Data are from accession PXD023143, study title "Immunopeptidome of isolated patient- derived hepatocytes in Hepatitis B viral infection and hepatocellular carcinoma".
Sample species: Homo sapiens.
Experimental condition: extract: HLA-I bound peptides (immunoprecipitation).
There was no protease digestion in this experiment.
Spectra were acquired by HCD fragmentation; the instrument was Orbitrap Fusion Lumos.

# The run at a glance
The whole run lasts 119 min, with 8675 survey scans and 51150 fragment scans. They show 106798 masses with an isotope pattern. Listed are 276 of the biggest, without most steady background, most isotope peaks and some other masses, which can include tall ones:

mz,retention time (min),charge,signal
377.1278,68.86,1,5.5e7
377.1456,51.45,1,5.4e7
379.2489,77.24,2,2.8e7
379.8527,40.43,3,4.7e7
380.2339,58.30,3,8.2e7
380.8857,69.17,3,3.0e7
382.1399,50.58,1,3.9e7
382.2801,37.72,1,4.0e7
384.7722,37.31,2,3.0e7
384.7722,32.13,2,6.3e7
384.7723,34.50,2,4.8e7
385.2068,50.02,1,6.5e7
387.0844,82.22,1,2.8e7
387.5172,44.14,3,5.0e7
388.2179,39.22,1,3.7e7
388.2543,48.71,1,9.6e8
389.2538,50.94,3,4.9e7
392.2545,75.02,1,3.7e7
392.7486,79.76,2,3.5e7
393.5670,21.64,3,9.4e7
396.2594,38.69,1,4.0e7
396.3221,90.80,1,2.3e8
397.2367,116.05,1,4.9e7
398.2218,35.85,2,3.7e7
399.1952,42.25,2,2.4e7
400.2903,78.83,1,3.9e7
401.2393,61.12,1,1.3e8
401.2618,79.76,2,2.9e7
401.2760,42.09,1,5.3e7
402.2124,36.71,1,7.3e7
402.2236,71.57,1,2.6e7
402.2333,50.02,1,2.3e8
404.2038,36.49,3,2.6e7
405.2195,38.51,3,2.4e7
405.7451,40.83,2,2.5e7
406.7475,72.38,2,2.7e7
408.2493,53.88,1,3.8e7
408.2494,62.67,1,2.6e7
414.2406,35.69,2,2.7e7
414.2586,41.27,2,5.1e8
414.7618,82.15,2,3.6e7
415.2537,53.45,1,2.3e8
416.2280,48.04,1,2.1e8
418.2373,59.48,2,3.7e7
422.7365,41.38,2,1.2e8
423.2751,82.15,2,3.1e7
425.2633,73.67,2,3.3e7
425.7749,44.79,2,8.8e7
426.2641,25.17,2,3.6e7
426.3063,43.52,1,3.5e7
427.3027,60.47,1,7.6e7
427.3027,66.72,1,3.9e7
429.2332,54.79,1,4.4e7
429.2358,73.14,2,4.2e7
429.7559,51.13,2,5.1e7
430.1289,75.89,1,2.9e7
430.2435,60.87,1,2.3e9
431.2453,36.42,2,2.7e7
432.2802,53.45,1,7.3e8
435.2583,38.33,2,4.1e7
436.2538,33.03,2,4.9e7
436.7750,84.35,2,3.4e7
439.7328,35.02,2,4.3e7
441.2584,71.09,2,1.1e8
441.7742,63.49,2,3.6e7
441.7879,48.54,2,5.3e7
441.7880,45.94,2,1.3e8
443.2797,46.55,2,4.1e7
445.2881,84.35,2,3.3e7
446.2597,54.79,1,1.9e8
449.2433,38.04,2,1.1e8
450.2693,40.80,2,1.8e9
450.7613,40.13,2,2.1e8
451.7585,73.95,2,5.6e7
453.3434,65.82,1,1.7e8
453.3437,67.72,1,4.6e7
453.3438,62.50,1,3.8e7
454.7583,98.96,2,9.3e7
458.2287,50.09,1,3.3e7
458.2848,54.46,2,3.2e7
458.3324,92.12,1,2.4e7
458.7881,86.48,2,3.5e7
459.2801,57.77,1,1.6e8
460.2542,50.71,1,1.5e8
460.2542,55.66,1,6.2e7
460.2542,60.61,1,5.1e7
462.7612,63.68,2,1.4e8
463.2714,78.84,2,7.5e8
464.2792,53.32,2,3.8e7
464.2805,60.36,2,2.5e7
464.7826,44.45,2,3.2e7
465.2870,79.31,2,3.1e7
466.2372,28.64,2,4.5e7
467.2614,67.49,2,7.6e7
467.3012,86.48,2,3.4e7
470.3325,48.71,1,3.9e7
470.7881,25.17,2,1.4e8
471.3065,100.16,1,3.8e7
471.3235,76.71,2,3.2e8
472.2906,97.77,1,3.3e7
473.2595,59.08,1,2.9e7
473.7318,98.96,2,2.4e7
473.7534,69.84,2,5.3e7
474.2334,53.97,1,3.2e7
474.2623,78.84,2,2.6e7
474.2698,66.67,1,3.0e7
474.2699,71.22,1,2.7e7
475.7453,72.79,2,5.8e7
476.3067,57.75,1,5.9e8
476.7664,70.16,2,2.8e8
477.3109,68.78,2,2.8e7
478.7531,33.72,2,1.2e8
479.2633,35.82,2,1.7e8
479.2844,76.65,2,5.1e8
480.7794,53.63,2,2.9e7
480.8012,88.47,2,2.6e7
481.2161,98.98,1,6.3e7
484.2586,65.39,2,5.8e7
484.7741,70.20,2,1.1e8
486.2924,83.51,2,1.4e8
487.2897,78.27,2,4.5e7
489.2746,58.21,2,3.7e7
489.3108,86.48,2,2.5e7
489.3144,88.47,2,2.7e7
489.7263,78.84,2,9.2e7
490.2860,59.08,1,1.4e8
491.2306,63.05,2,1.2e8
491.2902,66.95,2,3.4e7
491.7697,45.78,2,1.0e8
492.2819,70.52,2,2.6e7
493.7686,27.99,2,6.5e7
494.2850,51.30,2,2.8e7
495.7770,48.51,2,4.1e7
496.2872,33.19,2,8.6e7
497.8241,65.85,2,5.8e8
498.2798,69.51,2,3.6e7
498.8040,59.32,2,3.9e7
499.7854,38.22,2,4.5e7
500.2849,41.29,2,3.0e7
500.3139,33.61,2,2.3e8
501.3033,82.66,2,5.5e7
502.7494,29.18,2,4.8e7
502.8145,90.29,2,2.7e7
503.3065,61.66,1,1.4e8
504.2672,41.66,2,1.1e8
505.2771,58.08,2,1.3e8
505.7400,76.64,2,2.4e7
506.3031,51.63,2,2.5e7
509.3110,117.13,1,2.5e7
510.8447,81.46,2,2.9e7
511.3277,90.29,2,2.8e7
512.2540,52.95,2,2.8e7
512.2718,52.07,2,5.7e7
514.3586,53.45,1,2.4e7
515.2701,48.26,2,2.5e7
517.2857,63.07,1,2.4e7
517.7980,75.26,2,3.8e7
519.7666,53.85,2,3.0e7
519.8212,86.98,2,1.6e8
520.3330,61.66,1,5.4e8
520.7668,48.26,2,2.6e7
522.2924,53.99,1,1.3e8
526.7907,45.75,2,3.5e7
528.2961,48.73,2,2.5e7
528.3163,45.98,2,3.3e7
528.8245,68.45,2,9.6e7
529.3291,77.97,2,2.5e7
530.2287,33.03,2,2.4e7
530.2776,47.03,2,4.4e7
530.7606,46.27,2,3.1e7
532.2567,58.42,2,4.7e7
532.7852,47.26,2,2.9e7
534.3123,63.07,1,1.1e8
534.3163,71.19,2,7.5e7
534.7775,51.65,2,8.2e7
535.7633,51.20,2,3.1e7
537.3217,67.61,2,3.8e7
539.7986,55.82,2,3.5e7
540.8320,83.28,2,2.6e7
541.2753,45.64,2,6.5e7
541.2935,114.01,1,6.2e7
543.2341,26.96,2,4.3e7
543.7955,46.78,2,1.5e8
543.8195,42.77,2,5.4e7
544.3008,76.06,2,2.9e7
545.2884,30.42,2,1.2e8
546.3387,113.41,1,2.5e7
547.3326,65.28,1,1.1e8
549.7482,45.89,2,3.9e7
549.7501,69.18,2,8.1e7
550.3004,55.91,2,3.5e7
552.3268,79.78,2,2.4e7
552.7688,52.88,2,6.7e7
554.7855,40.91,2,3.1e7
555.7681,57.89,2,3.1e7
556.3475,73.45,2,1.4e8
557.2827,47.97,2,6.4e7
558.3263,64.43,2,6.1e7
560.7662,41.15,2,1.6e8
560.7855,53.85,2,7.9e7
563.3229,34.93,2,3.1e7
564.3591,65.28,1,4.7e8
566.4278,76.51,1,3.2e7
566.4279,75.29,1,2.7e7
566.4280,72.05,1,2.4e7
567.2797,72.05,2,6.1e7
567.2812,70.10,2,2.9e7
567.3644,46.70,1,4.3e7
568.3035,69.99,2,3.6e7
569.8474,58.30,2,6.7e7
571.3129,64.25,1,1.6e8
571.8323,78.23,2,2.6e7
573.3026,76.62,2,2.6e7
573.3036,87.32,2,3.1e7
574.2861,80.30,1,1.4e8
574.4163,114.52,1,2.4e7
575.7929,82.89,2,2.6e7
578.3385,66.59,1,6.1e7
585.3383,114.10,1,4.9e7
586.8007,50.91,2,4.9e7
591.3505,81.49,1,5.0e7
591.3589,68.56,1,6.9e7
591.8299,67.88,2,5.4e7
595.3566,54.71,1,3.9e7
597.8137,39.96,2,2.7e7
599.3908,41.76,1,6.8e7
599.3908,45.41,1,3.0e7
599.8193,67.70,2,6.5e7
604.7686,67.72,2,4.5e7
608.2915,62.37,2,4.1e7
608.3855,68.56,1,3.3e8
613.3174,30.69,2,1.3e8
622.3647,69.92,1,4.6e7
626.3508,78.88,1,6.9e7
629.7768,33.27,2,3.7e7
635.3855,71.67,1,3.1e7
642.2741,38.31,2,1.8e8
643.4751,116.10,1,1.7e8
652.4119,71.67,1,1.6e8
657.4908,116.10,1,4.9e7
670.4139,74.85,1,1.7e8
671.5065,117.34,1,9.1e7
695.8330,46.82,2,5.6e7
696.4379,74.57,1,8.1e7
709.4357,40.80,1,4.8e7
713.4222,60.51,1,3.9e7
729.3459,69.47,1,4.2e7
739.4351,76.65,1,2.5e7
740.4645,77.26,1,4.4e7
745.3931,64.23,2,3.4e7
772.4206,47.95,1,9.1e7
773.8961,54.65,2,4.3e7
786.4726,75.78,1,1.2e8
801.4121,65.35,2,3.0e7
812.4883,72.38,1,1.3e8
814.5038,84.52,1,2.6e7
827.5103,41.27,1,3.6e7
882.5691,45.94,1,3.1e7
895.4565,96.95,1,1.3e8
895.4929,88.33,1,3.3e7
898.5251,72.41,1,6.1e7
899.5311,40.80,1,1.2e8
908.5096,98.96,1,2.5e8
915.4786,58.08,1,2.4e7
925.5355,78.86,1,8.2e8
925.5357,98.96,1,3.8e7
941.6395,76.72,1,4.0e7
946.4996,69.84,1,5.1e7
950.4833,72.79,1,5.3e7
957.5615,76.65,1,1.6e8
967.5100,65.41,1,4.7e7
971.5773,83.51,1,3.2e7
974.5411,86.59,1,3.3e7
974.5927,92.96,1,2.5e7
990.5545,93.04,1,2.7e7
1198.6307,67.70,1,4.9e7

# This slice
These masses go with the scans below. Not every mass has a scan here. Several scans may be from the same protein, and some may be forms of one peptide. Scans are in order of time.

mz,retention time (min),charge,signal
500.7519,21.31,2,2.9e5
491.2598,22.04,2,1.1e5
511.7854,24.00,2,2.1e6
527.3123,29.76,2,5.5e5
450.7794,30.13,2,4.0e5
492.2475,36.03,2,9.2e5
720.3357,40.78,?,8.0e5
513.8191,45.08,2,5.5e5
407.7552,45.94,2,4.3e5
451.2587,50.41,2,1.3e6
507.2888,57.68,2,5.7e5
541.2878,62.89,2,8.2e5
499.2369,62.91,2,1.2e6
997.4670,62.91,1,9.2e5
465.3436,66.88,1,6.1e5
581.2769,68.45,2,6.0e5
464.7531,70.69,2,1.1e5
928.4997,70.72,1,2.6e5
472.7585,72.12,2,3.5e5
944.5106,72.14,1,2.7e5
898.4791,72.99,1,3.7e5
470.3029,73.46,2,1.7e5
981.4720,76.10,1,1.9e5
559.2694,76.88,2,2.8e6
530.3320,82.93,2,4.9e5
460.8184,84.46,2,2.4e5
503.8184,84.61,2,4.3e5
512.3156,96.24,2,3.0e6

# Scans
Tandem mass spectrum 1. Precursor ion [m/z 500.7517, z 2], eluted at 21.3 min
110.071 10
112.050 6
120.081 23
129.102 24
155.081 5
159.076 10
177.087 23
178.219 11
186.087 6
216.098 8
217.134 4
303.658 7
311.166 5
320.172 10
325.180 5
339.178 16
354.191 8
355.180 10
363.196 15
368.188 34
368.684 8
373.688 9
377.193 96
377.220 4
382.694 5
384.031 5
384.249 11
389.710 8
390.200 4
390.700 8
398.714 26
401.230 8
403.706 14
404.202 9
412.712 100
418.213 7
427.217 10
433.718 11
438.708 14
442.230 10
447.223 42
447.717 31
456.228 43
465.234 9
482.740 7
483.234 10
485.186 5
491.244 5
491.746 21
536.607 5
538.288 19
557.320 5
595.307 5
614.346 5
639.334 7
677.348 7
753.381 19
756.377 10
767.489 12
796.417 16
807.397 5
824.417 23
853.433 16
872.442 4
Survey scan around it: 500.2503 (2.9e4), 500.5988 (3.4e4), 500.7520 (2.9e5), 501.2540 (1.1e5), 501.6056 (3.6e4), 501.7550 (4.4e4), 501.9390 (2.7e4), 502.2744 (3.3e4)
Fragment annotation: {"177.087": "y2", "756.377": "y7", "853.433": "y8", "427.217": "y8++", "401.230": "b3", "538.288": "b4", "639.334": "b5", "320.172": "b5++", "753.381": "b6", "377.193": "b6++", "824.417": "b7", "412.712": "b7++", "456.228": "b8++", "159.076": "y2-H2O", "418.213": "y8-H2O++", "311.166": "b5-H2O++", "368.188": "b6-H2O++", "368.684": "b6-NH3++", "807.397": "b7-NH3", "403.706": "b7-H2O++", "404.202": "b7-NH3++", "447.223": "b8-H2O++", "447.717": "b8-NH3++", "217.134": "a2", "796.417": "a7", "491.746": "precursor-H2O++", "186.087": "NA internal", "216.098": "TN internal", "677.348": "PRHTNA internal", "110.071": "immonium H", "120.081": "immonium F"}
Rank 1: FPRHTNASA 0.99
From: Actin-related protein 2/3 complex subunit 2 (ARPC2, O15144)

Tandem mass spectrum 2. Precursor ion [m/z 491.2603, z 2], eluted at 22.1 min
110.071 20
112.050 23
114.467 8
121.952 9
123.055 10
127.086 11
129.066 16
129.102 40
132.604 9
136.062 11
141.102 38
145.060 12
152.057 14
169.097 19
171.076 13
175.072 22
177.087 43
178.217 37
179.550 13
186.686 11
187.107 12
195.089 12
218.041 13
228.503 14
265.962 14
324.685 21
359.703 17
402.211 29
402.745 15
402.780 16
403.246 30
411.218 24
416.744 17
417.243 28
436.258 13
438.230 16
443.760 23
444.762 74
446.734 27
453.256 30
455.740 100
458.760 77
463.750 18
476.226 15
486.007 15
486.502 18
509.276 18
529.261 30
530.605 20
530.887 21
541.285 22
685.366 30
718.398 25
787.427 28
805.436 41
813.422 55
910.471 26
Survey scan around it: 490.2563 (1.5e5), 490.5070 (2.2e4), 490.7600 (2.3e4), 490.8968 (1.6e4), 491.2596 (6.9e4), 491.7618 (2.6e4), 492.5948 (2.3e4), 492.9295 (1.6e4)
Fragment annotation: {"177.087": "y2", "529.261": "y6", "685.366": "y7", "813.422": "y8", "910.471": "y9", "455.740": "y9++", "169.097": "b2", "453.256": "b4", "718.398": "b7", "359.703": "b7++", "805.436": "b8", "446.734": "b9++", "787.427": "b8-H2O", "141.102": "a2"}
Rank 1: APQRPPASSA 0.99
From: Protocadherin-12 (PCDH12, Q9NPG4)

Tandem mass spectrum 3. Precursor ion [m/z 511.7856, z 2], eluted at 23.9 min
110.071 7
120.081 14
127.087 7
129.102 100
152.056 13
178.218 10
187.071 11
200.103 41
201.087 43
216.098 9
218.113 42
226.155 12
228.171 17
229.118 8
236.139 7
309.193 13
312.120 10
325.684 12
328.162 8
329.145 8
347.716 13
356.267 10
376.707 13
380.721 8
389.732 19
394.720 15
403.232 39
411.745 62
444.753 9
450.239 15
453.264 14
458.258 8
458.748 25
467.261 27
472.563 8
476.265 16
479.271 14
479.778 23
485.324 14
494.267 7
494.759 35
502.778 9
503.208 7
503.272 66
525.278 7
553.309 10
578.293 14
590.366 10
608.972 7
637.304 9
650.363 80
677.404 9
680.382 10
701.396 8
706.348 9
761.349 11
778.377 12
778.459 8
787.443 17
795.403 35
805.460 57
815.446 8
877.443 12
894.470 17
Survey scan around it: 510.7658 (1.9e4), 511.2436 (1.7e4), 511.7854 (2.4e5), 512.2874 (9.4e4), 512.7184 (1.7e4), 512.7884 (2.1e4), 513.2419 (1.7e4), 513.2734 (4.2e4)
Fragment annotation: {"218.113": "y2", "795.403": "y7", "894.470": "y8", "228.171": "b2", "356.267": "b3", "590.366": "b5", "677.404": "b6", "805.460": "b7", "403.232": "b7++", "467.261": "b8++", "200.103": "y2-H2O", "201.087": "y2-NH3", "328.162": "y3-H2O", "329.145": "y3-NH3", "503.208": "y5-NH3", "778.377": "y7-NH3", "877.443": "y8-NH3", "485.324": "b4-H2O", "787.443": "b7-H2O", "394.720": "b7-NH3++", "458.258": "b8-H2O++", "458.748": "b8-NH3++", "502.778": "precursor-H2O++", "503.272": "precursor-NH3++", "216.098": "SQ internal", "120.081": "immonium F"}
Rank 1: KVKFSSQQA 0.99
From: PC4 and SFRS1-interacting protein (PSIP1, O75475)

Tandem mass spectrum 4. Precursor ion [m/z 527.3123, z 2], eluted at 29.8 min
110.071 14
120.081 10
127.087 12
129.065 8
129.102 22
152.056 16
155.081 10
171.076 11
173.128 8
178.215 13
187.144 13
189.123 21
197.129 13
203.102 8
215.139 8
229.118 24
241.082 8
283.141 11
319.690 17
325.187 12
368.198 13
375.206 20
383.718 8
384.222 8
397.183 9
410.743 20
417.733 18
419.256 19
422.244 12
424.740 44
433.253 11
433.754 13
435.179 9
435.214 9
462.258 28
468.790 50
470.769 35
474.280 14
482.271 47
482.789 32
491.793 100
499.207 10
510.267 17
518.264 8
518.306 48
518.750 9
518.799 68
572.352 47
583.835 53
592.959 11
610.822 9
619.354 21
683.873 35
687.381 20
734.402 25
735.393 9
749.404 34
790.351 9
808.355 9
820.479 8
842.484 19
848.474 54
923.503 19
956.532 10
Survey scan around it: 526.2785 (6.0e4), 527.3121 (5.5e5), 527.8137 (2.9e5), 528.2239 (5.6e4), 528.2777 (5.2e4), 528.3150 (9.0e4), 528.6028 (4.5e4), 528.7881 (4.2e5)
Fragment annotation: {"189.123": "y2", "572.352": "y5", "687.381": "y6", "422.244": "y7++", "470.769": "y8++", "482.271": "b4", "319.690": "b5++", "383.718": "b6++", "433.253": "b7++", "482.789": "b8++", "923.503": "y8-NH3", "462.258": "y8-NH3++", "749.404": "b6-NH3", "375.206": "b6-NH3++", "848.474": "b7-NH3", "424.740": "b7-NH3++", "518.306": "precursor-H2O++", "518.799": "precursor-NH3++"}
Rank 1: LPRDRQVVA 0.99
From: Probable E3 ubiquitin-protein ligase HERC1 (HERC1, Q15751)

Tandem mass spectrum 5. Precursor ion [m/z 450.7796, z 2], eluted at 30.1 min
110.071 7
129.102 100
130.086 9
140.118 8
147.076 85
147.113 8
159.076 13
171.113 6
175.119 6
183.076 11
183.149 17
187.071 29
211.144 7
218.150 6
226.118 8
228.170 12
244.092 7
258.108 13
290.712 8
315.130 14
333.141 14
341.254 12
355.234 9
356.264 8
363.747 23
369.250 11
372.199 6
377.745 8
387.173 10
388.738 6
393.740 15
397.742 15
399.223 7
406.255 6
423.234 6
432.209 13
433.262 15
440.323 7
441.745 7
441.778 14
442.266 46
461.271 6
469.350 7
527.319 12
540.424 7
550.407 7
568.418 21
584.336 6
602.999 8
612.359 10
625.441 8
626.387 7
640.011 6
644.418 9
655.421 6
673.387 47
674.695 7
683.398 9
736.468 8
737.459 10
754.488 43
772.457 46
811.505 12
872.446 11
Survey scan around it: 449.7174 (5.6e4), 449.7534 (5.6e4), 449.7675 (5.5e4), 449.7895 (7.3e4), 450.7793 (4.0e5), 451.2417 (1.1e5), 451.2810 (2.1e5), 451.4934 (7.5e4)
Fragment annotation: {"147.076": "y2", "333.141": "y4", "432.209": "y5", "673.387": "y7", "772.457": "y8", "228.170": "b2", "356.264": "b3", "469.350": "b4", "568.418": "b5", "625.441": "b6", "754.488": "b7", "377.745": "b7++", "811.505": "b8", "406.255": "b8++", "258.108": "y3-H2O", "315.130": "y4-H2O", "211.144": "b2-NH3", "550.407": "b5-H2O", "736.468": "b7-H2O", "737.459": "b7-NH3", "397.742": "b8-NH3++", "540.424": "a5", "441.778": "precursor-H2O++", "442.266": "precursor-NH3++", "159.076": "GE-CO internal", "187.071": "GE internal", "244.092": "GEG internal", "341.254": "VKL internal", "399.223": "LVGE internal", "440.323": "VKLV internal"}
Rank 1: KVKLVGEGA 0.99
From: Probable E3 ubiquitin-protein ligase HERC1 (HERC1, Q15751)

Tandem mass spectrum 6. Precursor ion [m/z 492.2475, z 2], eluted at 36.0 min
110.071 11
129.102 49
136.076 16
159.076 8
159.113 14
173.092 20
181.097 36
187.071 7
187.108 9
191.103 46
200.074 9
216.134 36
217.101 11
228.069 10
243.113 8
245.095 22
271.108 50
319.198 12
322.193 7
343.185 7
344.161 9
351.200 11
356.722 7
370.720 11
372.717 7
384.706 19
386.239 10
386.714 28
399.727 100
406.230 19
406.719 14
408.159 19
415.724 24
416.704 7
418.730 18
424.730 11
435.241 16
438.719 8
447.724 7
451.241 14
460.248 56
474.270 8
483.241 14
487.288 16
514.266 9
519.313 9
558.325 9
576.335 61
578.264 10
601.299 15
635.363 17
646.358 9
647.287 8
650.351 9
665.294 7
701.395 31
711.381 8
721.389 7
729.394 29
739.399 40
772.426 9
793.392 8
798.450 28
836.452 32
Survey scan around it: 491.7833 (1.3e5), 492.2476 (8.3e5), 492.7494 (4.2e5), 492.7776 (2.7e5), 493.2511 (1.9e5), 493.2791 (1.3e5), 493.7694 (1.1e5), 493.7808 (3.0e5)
Fragment annotation: {"191.103": "y2", "319.198": "y3", "406.230": "y4", "519.313": "y5", "576.335": "y6", "739.399": "y7", "836.452": "y8", "418.730": "y8++", "245.095": "b2", "408.159": "b3", "578.264": "b5", "665.294": "b6", "793.392": "b7", "447.724": "b8++", "173.092": "y2-H2O", "558.325": "y6-H2O", "721.389": "y7-H2O", "181.097": "b2-CH4SO", "344.161": "b3-CH4SO", "514.266": "b5-CH4SO", "601.299": "b6-CH4SO", "647.287": "b6-H2O", "729.394": "b7-CH4SO", "438.719": "b8-H2O++", "217.101": "a2", "460.248": "precursor-CH4SO++", "483.241": "precursor-H2O++", "386.239": "GLSK internal", "646.358": "PYGLSK internal", "136.076": "immonium Y"}
Rank 1: M(ox)PYGLSKTA 0.99
From: AT-rich interactive domain-containing protein 4A (ARID4A, P29374)

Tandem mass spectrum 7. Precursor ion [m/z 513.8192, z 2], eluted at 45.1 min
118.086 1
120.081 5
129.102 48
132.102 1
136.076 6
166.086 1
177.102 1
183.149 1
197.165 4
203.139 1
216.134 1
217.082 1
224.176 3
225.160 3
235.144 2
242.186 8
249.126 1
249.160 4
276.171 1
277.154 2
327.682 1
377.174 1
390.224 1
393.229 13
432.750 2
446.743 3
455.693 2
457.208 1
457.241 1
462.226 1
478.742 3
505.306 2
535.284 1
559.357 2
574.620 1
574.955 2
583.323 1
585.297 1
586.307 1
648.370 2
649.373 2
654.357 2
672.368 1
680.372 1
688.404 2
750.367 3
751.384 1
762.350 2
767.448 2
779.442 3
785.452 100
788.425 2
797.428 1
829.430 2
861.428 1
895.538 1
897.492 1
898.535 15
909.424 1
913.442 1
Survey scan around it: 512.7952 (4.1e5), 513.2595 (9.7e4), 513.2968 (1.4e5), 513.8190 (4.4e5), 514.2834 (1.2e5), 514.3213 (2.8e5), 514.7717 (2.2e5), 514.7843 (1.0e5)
Fragment annotation: {"132.102": "y1", "203.139": "y2", "559.357": "y5", "688.404": "y6", "785.452": "y7", "393.229": "y7++", "898.535": "y8", "242.186": "b2", "895.538": "b8", "767.448": "y7-H2O", "224.176": "b2-H2O", "225.160": "b2-NH3", "505.306": "precursor-NH3++", "583.323": "PERVT internal", "654.357": "PERVTA internal"}
Rank 1: KLPERVTAL 0.90 / KLPEASRIL 0.05
More than one peptide fits the precursor and some of the fragments.
From: Probable E3 ubiquitin-protein ligase HERC1 (HERC1, Q15751)

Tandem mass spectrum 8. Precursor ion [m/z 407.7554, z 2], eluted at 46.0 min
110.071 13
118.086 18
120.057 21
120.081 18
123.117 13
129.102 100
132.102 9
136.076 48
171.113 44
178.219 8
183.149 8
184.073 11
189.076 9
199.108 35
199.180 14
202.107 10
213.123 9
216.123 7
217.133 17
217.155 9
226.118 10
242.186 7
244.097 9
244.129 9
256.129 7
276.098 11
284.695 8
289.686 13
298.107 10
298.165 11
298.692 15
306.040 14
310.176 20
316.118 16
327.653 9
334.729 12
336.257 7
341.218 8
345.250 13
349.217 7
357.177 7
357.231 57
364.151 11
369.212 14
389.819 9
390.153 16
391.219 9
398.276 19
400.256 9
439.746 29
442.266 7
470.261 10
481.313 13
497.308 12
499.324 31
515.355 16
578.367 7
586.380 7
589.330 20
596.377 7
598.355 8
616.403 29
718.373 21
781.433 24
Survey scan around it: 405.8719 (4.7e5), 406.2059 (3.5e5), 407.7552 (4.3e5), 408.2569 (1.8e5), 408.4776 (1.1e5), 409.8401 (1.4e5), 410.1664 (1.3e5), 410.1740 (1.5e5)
Fragment annotation: {"118.086": "y1", "217.155": "y2", "345.250": "y3", "515.355": "y5", "616.403": "y6", "357.231": "y7++", "199.108": "b2", "357.177": "b4", "470.261": "b5", "598.355": "b6", "349.217": "b7++", "171.113": "a2", "442.266": "a5", "256.129": "PTG internal", "369.212": "PTGI internal", "398.276": "GIKV internal", "400.256": "TGIK internal", "497.308": "PTGIK internal", "596.377": "PTGIKV internal"}
Rank 1: TPTGIKVV 0.98
From: Trafficking protein particle complex subunit 1 (TRAPPC1, Q9Y5R8)

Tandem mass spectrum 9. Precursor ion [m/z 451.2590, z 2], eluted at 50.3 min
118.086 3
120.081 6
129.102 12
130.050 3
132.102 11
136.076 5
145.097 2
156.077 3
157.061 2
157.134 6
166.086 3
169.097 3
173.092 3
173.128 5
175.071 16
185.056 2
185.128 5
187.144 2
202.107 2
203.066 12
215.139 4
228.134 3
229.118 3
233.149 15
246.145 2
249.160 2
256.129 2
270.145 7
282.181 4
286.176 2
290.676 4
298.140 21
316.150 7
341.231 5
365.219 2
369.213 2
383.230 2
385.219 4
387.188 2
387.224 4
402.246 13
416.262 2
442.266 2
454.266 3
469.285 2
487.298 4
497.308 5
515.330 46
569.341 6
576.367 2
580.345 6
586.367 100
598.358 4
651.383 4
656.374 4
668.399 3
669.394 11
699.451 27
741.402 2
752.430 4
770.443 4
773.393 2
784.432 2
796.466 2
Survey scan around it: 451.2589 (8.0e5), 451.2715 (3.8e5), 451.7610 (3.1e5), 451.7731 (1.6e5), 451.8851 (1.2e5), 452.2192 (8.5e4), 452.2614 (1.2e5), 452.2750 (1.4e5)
Fragment annotation: {"118.086": "y1", "246.145": "y2", "402.246": "y3", "515.330": "y4", "586.367": "y5", "699.451": "y6", "203.066": "b2", "316.150": "b3", "387.188": "b4", "656.374": "b6", "784.432": "b7", "228.134": "y2-H2O", "229.118": "y2-NH3", "385.219": "y3-NH3", "569.341": "y5-NH3", "185.056": "b2-H2O", "298.140": "b3-H2O", "175.071": "a2", "157.134": "LA-CO internal", "185.128": "LA internal", "341.231": "ALR internal", "469.285": "ALRQ internal"}
Rank 1: DSLALRQV 0.99
From: Hexokinase-3 (HK3, P52790)

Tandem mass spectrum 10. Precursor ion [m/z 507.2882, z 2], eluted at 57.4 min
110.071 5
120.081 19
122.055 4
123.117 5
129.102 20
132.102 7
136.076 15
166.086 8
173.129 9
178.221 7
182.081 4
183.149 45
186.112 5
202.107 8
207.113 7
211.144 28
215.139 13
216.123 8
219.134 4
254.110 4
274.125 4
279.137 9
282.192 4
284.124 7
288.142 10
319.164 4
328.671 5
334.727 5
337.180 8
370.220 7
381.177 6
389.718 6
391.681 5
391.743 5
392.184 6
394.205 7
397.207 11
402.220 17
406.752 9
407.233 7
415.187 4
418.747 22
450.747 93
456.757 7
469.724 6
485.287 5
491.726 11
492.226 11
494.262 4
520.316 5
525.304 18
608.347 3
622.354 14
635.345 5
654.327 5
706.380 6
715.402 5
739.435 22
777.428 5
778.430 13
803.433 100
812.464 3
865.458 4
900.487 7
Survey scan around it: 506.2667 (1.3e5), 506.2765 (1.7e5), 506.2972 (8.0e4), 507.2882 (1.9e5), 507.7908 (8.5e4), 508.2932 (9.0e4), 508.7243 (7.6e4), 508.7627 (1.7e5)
Fragment annotation: {"132.102": "y1", "279.137": "y2", "407.233": "y3", "520.316": "y4", "635.345": "y5", "706.380": "y6", "803.433": "y7", "402.220": "y7++", "900.487": "y8", "450.747": "y8++", "211.144": "b2", "494.262": "b5", "215.139": "y2-CH4SO", "739.435": "y7-CH4SO", "370.220": "y7-CH4SO++", "418.747": "y8-CH4SO++", "183.149": "a2", "284.124": "PAD internal", "381.177": "PPAD internal", "397.207": "PADL internal", "525.304": "PADLK internal", "622.354": "PPADLK internal"}
Rank 1: LPPADLKM(ox)L 0.99
From: Solute carrier family 22 member 1 (SLC22A1, O15245)

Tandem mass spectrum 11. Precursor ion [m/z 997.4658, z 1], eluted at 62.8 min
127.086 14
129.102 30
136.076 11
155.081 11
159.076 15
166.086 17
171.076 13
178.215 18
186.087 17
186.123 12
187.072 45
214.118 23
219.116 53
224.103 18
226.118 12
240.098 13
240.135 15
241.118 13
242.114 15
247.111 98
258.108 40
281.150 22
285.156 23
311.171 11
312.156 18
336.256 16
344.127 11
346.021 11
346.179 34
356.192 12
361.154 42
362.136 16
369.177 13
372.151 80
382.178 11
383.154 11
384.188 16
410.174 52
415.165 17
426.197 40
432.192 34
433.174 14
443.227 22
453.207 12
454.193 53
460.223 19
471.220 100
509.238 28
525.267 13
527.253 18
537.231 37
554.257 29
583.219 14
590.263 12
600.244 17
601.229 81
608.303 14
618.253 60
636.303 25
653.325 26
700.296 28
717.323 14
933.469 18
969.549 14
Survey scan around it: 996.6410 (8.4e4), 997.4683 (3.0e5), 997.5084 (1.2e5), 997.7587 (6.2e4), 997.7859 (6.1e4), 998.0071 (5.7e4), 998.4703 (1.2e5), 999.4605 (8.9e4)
Fragment annotation: {"281.150": "y2", "527.253": "y4", "187.072": "b2", "258.108": "b3", "372.151": "b4", "471.220": "b5", "618.253": "b6", "717.323": "b7", "453.207": "b5-H2O", "454.193": "b5-NH3", "554.257": "b6-CH4SO", "600.244": "b6-H2O", "601.229": "b6-NH3", "653.325": "b7-CH4SO", "700.296": "b7-NH3", "159.076": "a2", "443.227": "a5", "590.263": "a6", "933.469": "precursor-CH4SO", "285.156": "ANV internal", "346.179": "VM(ox)V internal", "356.192": "AANV internal", "361.154": "NVM(ox) internal", "410.174": "M(ox)VY internal", "432.192": "ANVM(ox) internal", "460.223": "NVM(ox)V internal", "136.076": "immonium Y"}
Rank 1: DAANVM(ox)VYV 0.99
From: Lysine-specific demethylase 3A (KDM3A, Q9Y4C1)

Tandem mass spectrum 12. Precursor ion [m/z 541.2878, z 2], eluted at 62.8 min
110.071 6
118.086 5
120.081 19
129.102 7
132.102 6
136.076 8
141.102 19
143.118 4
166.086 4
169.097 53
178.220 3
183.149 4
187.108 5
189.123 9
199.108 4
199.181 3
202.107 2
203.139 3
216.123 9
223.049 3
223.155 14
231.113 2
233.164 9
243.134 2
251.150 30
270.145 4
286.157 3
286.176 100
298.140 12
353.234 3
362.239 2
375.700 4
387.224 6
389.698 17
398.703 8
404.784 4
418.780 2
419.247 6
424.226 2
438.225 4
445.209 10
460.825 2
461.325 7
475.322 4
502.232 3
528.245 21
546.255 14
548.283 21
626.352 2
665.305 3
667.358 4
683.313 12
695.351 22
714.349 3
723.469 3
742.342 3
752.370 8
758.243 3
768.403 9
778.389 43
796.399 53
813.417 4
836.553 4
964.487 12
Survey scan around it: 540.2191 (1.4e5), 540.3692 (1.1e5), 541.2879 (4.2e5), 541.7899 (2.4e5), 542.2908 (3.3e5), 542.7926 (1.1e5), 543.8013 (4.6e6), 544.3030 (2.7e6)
Fragment annotation: {"118.086": "y1", "189.123": "y2", "286.176": "y3", "387.224": "y4", "251.150": "b2", "548.283": "b5", "695.351": "b6", "796.399": "b7", "398.703": "b7++", "964.487": "b9", "813.417": "y8-H2O", "778.389": "b7-H2O", "389.698": "b7-H2O++", "438.225": "b8-H2O++", "223.155": "a2", "667.358": "a6", "768.403": "a7", "141.102": "PA-CO internal", "169.097": "PA internal", "199.108": "TP internal", "270.145": "TPA internal", "298.140": "PAE internal", "445.209": "PAEF internal", "546.255": "PAEFT internal", "110.071": "immonium H", "120.081": "immonium F"}
Rank 1: HLPAEFTPAV 0.99
From: Hemoglobin subunit alpha (HBA1, P69905) (or a close relative)

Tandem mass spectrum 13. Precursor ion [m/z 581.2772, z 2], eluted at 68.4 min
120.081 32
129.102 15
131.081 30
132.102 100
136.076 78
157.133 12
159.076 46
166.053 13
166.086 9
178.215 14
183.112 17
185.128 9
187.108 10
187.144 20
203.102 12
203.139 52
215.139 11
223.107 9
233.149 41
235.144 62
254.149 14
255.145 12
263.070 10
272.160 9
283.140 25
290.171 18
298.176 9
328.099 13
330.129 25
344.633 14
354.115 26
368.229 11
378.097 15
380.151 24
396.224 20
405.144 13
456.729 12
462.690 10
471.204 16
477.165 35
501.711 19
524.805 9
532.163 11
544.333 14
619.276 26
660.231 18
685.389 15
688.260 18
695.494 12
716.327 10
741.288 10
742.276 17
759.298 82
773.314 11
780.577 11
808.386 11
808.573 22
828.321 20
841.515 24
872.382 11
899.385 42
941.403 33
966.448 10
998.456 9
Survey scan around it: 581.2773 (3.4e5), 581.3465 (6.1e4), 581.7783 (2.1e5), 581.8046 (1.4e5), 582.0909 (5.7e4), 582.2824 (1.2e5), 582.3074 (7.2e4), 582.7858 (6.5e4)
Fragment annotation: {"132.102": "y1", "203.139": "y2", "290.171": "y3", "685.389": "y7", "330.129": "b3", "477.165": "b4", "688.260": "b6", "759.298": "b7", "872.382": "b8", "185.128": "y2-H2O", "272.160": "y3-H2O", "741.288": "b7-H2O", "742.276": "b7-NH3", "808.386": "b8-CH4SO", "941.403": "b9-H2O", "966.448": "b10-CH4SO", "187.108": "a2", "283.140": "PNA internal", "378.097": "DDM(ox) internal", "396.224": "PNAL internal"}
Rank 1: VDDM(ox)PNALSAL 0.99
From: Hemoglobin subunit alpha (HBA1, P69905) (or a close relative)

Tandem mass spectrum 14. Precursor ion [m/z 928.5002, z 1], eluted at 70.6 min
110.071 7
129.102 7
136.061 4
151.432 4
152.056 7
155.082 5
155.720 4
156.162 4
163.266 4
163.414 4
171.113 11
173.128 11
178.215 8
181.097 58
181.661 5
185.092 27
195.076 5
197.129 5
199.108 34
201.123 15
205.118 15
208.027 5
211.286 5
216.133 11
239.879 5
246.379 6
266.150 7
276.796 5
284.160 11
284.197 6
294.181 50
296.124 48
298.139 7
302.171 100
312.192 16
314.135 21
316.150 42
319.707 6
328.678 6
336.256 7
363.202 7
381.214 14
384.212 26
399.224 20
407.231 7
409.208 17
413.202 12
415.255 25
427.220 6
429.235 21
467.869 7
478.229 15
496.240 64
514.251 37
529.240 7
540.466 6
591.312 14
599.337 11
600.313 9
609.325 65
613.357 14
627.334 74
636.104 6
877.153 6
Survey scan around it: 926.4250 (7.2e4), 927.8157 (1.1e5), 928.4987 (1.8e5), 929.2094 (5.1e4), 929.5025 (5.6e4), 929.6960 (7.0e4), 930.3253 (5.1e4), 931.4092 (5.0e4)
Fragment annotation: {"205.118": "y2", "302.171": "y3", "415.255": "y4", "613.357": "y6", "201.123": "b2", "316.150": "b3", "413.202": "b4", "514.251": "b5", "627.334": "b6", "284.160": "y3-H2O", "496.240": "b5-H2O", "609.325": "b6-H2O", "173.128": "a2", "599.337": "a6", "171.113": "PT-CO internal", "181.097": "PT-H2O internal", "185.092": "PS internal", "199.108": "PT internal", "294.181": "PTL-H2O internal", "296.124": "DPT-H2O internal", "312.192": "PTL internal", "314.135": "DPT internal", "399.224": "TLPS internal", "427.220": "LDPT internal"}
Rank 1: SLDPTLPSV 0.99
From: Probable E3 ubiquitin-protein ligase HERC1 (HERC1, Q15751)

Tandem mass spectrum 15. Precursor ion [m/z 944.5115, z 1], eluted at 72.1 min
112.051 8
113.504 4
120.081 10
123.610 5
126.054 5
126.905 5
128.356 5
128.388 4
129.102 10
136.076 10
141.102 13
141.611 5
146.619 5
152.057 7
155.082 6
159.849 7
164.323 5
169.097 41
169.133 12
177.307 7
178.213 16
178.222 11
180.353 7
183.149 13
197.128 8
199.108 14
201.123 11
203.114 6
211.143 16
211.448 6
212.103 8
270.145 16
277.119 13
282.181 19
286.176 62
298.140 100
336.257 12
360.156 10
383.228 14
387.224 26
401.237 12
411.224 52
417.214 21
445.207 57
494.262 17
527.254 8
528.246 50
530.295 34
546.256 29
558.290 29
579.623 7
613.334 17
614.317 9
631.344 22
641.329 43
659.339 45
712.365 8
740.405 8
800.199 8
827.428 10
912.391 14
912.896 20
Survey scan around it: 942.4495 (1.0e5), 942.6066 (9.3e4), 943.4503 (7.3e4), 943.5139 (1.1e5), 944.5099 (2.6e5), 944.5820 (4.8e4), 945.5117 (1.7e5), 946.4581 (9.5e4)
Against scan 12, the neutral mass is about 137.06 Da lighter. The peaks in common include that scan's y3 and y4. Shifted by that mass: scan 12's b5 to 411.224 (b4 here), b6 to 558.290 (b5 here), b7 to 659.339 (b6 here), b9 to 827.428 (b8 here).
Fragment annotation: {"286.176": "y3", "387.224": "y4", "211.143": "b2", "282.181": "b3", "411.224": "b4", "558.290": "b5", "659.339": "b6", "827.428": "b8", "641.329": "b6-H2O", "183.149": "a2", "383.228": "a4", "530.295": "a5", "631.344": "a6", "270.145": "TPA internal", "298.140": "PAE internal", "417.214": "FTPA internal", "445.207": "PAEF internal", "546.256": "PAEFT internal", "120.081": "immonium F"}
Rank 1: LPAEFTPAV 0.99
From: Hemoglobin subunit alpha (HBA1, P69905) (or a close relative)

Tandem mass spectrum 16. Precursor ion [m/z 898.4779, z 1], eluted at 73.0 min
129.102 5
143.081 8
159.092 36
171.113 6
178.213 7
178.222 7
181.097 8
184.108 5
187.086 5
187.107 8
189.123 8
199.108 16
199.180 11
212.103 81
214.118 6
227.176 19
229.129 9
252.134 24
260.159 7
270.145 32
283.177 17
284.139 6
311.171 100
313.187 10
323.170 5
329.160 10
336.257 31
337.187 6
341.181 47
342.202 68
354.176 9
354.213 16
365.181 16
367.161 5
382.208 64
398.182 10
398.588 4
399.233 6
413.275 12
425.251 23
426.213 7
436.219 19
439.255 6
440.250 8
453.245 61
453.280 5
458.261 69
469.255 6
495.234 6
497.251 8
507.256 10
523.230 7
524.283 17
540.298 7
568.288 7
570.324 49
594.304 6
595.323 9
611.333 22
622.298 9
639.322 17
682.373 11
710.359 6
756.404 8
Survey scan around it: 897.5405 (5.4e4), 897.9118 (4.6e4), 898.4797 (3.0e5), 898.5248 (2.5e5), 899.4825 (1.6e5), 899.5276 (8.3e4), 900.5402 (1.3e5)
Fragment annotation: {"189.123": "y2", "260.159": "y3", "570.324": "y6", "756.404": "y7", "143.081": "b2", "329.160": "b3", "426.213": "b4", "639.322": "b6", "710.359": "b7", "171.113": "y2-H2O", "523.230": "b5-NH3", "622.298": "b6-NH3", "611.333": "a6", "159.092": "immonium W"}
Rank 1: AAWPNVAAV 0.90
From: Triokinase/FMN cyclase (TKFC, Q3LXA3)

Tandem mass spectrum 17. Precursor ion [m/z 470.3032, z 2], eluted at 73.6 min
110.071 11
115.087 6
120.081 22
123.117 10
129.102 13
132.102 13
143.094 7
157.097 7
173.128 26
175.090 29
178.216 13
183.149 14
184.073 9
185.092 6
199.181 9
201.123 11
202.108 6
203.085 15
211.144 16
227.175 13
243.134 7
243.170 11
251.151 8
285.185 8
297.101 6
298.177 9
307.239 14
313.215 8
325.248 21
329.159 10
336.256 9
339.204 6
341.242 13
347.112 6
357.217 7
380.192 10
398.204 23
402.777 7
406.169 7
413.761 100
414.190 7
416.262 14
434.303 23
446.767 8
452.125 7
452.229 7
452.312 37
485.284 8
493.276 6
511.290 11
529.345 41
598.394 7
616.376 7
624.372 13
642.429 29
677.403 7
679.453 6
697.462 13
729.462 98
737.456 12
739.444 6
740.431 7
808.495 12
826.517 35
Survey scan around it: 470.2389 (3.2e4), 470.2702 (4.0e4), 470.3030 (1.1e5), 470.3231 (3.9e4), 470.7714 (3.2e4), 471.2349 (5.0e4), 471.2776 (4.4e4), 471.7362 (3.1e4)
Fragment annotation: {"132.102": "y1", "416.262": "y3", "529.345": "y4", "642.429": "y5", "729.462": "y6", "826.517": "y7", "413.761": "y7++", "211.144": "b2", "298.177": "b3", "183.149": "a2"}
Rank 1: LPSILQRI 0.90

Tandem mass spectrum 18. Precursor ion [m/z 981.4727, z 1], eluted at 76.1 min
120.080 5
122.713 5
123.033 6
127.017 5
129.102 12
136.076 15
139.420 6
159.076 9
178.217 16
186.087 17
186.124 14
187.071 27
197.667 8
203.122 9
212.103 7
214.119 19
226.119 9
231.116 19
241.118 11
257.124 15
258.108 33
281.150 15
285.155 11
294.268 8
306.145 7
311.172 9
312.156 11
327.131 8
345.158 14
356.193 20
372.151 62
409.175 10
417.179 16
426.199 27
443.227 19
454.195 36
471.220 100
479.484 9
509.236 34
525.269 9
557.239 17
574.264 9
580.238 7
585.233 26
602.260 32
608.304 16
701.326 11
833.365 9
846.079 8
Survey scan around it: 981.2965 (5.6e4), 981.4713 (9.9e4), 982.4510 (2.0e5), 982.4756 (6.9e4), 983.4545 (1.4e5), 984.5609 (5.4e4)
Against scan 11, the neutral mass is about 15.99 Da lighter. The peaks in common include that scan's b2, b3, b4, b5 and y2. Shifted by that mass: that scan's b6 to 602.260, b7 to 701.326.
Fragment annotation: {"281.150": "y2", "187.071": "b2", "258.108": "b3", "372.151": "b4", "471.220": "b5", "602.260": "b6", "701.326": "b7", "454.195": "b5-NH3", "585.233": "b6-NH3", "159.076": "a2", "443.227": "a5", "574.264": "a6", "186.087": "AN internal", "186.124": "NV-CO internal", "203.122": "VM-CO internal", "214.119": "NV internal", "231.116": "VM internal", "257.124": "AAN internal", "285.155": "ANV internal", "345.158": "NVM internal", "356.193": "AANV internal", "136.076": "immonium Y"}
Rank 1: DAANVMVYV 0.99
From: Lysine-specific demethylase 3A (KDM3A, Q9Y4C1)

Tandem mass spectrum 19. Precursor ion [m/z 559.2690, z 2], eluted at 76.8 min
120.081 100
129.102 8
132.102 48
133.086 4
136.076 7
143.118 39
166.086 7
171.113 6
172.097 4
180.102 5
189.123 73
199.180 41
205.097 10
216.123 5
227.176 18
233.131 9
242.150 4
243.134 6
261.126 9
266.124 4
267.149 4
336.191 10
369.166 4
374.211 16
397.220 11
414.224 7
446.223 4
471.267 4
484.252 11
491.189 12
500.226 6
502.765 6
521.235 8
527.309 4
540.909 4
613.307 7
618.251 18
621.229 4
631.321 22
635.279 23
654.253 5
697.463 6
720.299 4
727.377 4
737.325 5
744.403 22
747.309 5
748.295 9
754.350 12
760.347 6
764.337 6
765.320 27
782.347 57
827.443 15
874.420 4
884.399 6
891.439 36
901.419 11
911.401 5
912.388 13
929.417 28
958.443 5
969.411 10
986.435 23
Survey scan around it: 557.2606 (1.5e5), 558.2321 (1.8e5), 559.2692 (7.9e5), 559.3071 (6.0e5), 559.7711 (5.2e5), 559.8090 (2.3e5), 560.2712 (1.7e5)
Fragment annotation: {"132.102": "y1", "189.123": "y2", "336.191": "y3", "521.235": "b4", "635.279": "b5", "782.347": "b6", "929.417": "b7", "986.435": "b8", "171.113": "y2-H2O", "618.251": "b5-NH3", "764.337": "b6-H2O", "765.320": "b6-NH3", "911.401": "b7-H2O", "912.388": "b7-NH3", "969.411": "b8-NH3", "754.350": "a6", "901.419": "a7", "958.443": "a8", "205.097": "FG internal", "491.189": "NDNF internal", "120.081": "immonium F", "136.076": "immonium Y"}
Rank 1: KYNDNFFGL 0.99
From: Putative E3 ubiquitin-protein ligase UBR7 (UBR7, Q8N806)
Likely interfering peptide: LLM(ox)IFSHQL [z=2] - b2 227.176, b3 374.211, y3 397.220, y4 484.252, y5 631.321, y6 744.403, y7 891.439

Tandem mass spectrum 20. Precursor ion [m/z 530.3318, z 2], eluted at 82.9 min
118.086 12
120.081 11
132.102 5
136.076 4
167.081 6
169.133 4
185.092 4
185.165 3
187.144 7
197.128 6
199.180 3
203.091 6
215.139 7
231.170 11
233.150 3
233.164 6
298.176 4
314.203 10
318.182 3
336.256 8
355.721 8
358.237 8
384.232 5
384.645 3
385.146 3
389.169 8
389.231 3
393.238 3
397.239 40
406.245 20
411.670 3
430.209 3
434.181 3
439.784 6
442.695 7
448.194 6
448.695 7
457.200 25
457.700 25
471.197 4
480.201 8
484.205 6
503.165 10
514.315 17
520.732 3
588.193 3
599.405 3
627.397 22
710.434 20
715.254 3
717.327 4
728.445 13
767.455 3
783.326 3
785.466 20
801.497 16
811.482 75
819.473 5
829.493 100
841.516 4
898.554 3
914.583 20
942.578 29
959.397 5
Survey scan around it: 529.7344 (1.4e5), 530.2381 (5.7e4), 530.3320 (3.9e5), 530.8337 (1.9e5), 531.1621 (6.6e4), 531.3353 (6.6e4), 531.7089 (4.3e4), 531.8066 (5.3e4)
Fragment annotation: {"118.086": "y1", "231.170": "y2", "514.315": "b4", "627.397": "b5", "314.203": "b5++", "728.445": "b6", "829.493": "b7", "942.578": "b8", "710.434": "b6-H2O", "355.721": "b6-H2O++", "811.482": "b7-H2O", "406.245": "b7-H2O++", "599.405": "a5", "801.497": "a7", "914.583": "a8", "187.144": "LT-CO internal", "197.128": "LT-H2O internal", "215.139": "LT internal", "120.081": "immonium F"}
Rank 1: RPFLLTTIV 0.99
From: Protocadherin-12 (PCDH12, Q9NPG4)

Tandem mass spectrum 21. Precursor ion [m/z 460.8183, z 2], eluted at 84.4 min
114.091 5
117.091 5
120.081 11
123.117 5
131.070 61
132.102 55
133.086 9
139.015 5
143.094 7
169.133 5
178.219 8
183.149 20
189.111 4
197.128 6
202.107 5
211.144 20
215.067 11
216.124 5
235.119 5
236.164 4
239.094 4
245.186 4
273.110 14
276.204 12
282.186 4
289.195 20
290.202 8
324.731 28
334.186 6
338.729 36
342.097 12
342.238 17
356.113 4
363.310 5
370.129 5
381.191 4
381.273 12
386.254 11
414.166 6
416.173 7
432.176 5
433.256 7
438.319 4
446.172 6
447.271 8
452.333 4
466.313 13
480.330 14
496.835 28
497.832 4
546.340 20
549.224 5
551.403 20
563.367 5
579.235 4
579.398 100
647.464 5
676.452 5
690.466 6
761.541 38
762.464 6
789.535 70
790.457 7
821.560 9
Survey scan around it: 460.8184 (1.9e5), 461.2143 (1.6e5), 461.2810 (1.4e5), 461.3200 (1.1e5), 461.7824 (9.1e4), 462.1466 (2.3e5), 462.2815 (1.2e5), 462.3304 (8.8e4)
Fragment annotation: {"132.102": "y1", "245.186": "y2", "342.238": "y3", "821.560": "y7", "197.128": "b2", "466.313": "b4", "579.398": "b5", "290.202": "b5++", "676.452": "b6", "338.729": "b6++", "789.535": "b7", "114.091": "y1-H2O", "169.133": "a2", "438.319": "a4", "551.403": "a5", "761.541": "a7", "480.330": "PRLI internal", "690.466": "PRLIPL internal"}
Rank 1: VPRLIPLI 0.99
From: CLIP-associating protein 2 (CLASP2, O75122)

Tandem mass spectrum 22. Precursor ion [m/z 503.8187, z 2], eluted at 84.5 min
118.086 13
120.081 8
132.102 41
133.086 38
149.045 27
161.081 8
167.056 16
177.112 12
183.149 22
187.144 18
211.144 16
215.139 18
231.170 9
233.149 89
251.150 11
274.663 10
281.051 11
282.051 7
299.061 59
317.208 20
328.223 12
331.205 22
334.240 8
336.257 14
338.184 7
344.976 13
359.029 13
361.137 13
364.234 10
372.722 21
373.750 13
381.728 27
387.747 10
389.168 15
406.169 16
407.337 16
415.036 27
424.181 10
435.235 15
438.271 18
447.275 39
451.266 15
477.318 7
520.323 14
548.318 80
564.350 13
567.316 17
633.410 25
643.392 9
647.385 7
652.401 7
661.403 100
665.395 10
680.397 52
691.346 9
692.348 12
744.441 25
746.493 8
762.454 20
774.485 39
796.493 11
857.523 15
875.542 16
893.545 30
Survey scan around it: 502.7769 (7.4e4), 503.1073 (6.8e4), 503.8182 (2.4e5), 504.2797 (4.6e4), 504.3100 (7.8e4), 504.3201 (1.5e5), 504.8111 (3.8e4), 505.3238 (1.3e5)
Fragment annotation: {"132.102": "y1", "233.149": "y2", "796.493": "y7", "893.545": "y8", "447.275": "y8++", "211.144": "b2", "548.318": "b5", "274.663": "b5++", "661.403": "b6", "331.205": "b6++", "774.485": "b7", "387.747": "b7++", "875.542": "b8", "438.271": "b8++", "215.139": "y2-H2O", "328.223": "y3-H2O", "643.392": "b6-H2O", "857.523": "b8-H2O", "183.149": "a2", "520.323": "a5", "633.410": "a6", "746.493": "a7", "251.150": "LH internal", "338.184": "SLH internal", "364.234": "LHL internal", "435.235": "PSLH internal", "451.266": "SLHL internal", "477.318": "LHLI internal"}
Rank 1: LPSLHLITI 0.90 / LPSHLLITI 0.10
Two adjacent residues could be the other way round.
From: Protocadherin-12 (PCDH12, Q9NPG4)

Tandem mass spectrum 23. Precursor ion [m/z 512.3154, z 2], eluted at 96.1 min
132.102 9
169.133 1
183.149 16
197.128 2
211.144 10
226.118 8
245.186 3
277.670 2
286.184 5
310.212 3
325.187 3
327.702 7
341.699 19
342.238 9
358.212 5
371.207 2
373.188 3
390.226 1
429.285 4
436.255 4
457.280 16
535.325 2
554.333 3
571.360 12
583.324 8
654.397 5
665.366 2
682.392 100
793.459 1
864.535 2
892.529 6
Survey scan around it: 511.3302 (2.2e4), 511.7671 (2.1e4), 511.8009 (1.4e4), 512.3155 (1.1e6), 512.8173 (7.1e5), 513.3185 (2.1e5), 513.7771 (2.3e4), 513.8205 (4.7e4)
Fragment annotation: {"132.102": "y1", "245.186": "y2", "342.238": "y3", "197.128": "b2", "310.212": "b3", "457.280": "b4", "554.333": "b5", "682.392": "b6", "892.529": "b8", "665.366": "b6-NH3", "169.133": "a2", "429.285": "a4", "654.397": "a6", "864.535": "a8", "183.149": "PI-CO internal", "211.144": "PI internal", "226.118": "PQ internal", "358.212": "PIF internal", "373.188": "FPQ internal", "436.255": "PQPL internal", "583.324": "PIFPQ internal"}
Rank 1: VPIFPQPLI 0.95
From: Fas-activated serine/threonine kinase (FASTK, Q14296)

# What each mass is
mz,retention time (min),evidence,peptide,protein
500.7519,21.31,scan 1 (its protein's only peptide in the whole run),FPRHTNASA,ARPC2 (rests on one peptide)
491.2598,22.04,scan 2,APQRPPASSA,PCDH12
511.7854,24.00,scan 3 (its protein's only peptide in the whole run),KVKFSSQQA,PSIP1 (rests on one peptide)
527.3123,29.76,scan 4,LPRDRQVVA,HERC1
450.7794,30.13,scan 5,KVKLVGEGA,HERC1
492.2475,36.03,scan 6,M(ox)PYGLSKTA,ARID4A
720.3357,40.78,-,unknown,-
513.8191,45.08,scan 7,KLPERVTAL,HERC1
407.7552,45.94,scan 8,TPTGIKVV,TRAPPC1
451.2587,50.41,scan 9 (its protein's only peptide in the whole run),DSLALRQV,HK3 (rests on one peptide)
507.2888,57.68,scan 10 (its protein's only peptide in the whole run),LPPADLKM(ox)L,SLC22A1 (rests on one peptide)
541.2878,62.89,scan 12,HLPAEFTPAV,HBA1 (or a close relative)
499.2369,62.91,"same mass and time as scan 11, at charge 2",DAANVM(ox)VYV,KDM3A
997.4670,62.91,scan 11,DAANVM(ox)VYV,KDM3A
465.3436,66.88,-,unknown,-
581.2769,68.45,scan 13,VDDM(ox)PNALSAL,HBA1 (or a close relative)
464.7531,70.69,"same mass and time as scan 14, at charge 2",SLDPTLPSV,HERC1
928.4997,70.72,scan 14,SLDPTLPSV,HERC1
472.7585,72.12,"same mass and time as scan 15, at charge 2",LPAEFTPAV,HBA1 (or a close relative)
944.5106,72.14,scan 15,LPAEFTPAV,HBA1 (or a close relative)
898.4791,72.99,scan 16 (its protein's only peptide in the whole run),AAWPNVAAV,TKFC (rests on one peptide)
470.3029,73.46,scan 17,LPSILQRI,-
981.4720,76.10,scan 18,DAANVMVYV,KDM3A
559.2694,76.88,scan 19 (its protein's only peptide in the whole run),KYNDNFFGL,UBR7 (rests on one peptide)
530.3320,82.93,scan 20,RPFLLTTIV,PCDH12
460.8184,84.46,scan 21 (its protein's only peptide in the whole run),VPRLIPLI,CLASP2 (rests on one peptide)
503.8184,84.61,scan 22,LPSLHLITI,PCDH12
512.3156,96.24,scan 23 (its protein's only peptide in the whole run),VPIFPQPLI,FASTK (rests on one peptide)

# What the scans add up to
- Scans 2, 20 and 22: 3 peptides of Protocadherin-12 (PCDH12, Q9NPG4). These scans cover residues 474-482, 614-622 and 899-908 of its 1184 residues.
- Scans 4, 5, 7 and 14: 4 peptides of Probable E3 ubiquitin-protein ligase HERC1 (HERC1, Q15751). These scans cover residues 736-744, 2467-2475, 4175-4183 and 4513-4521 of its 4861 residues.
- Scans 12, 13 and 15: 3 peptides of Hemoglobin subunit alpha (HBA1, P69905). These scans cover residues 74-84 and 113-122 of its 142 residues.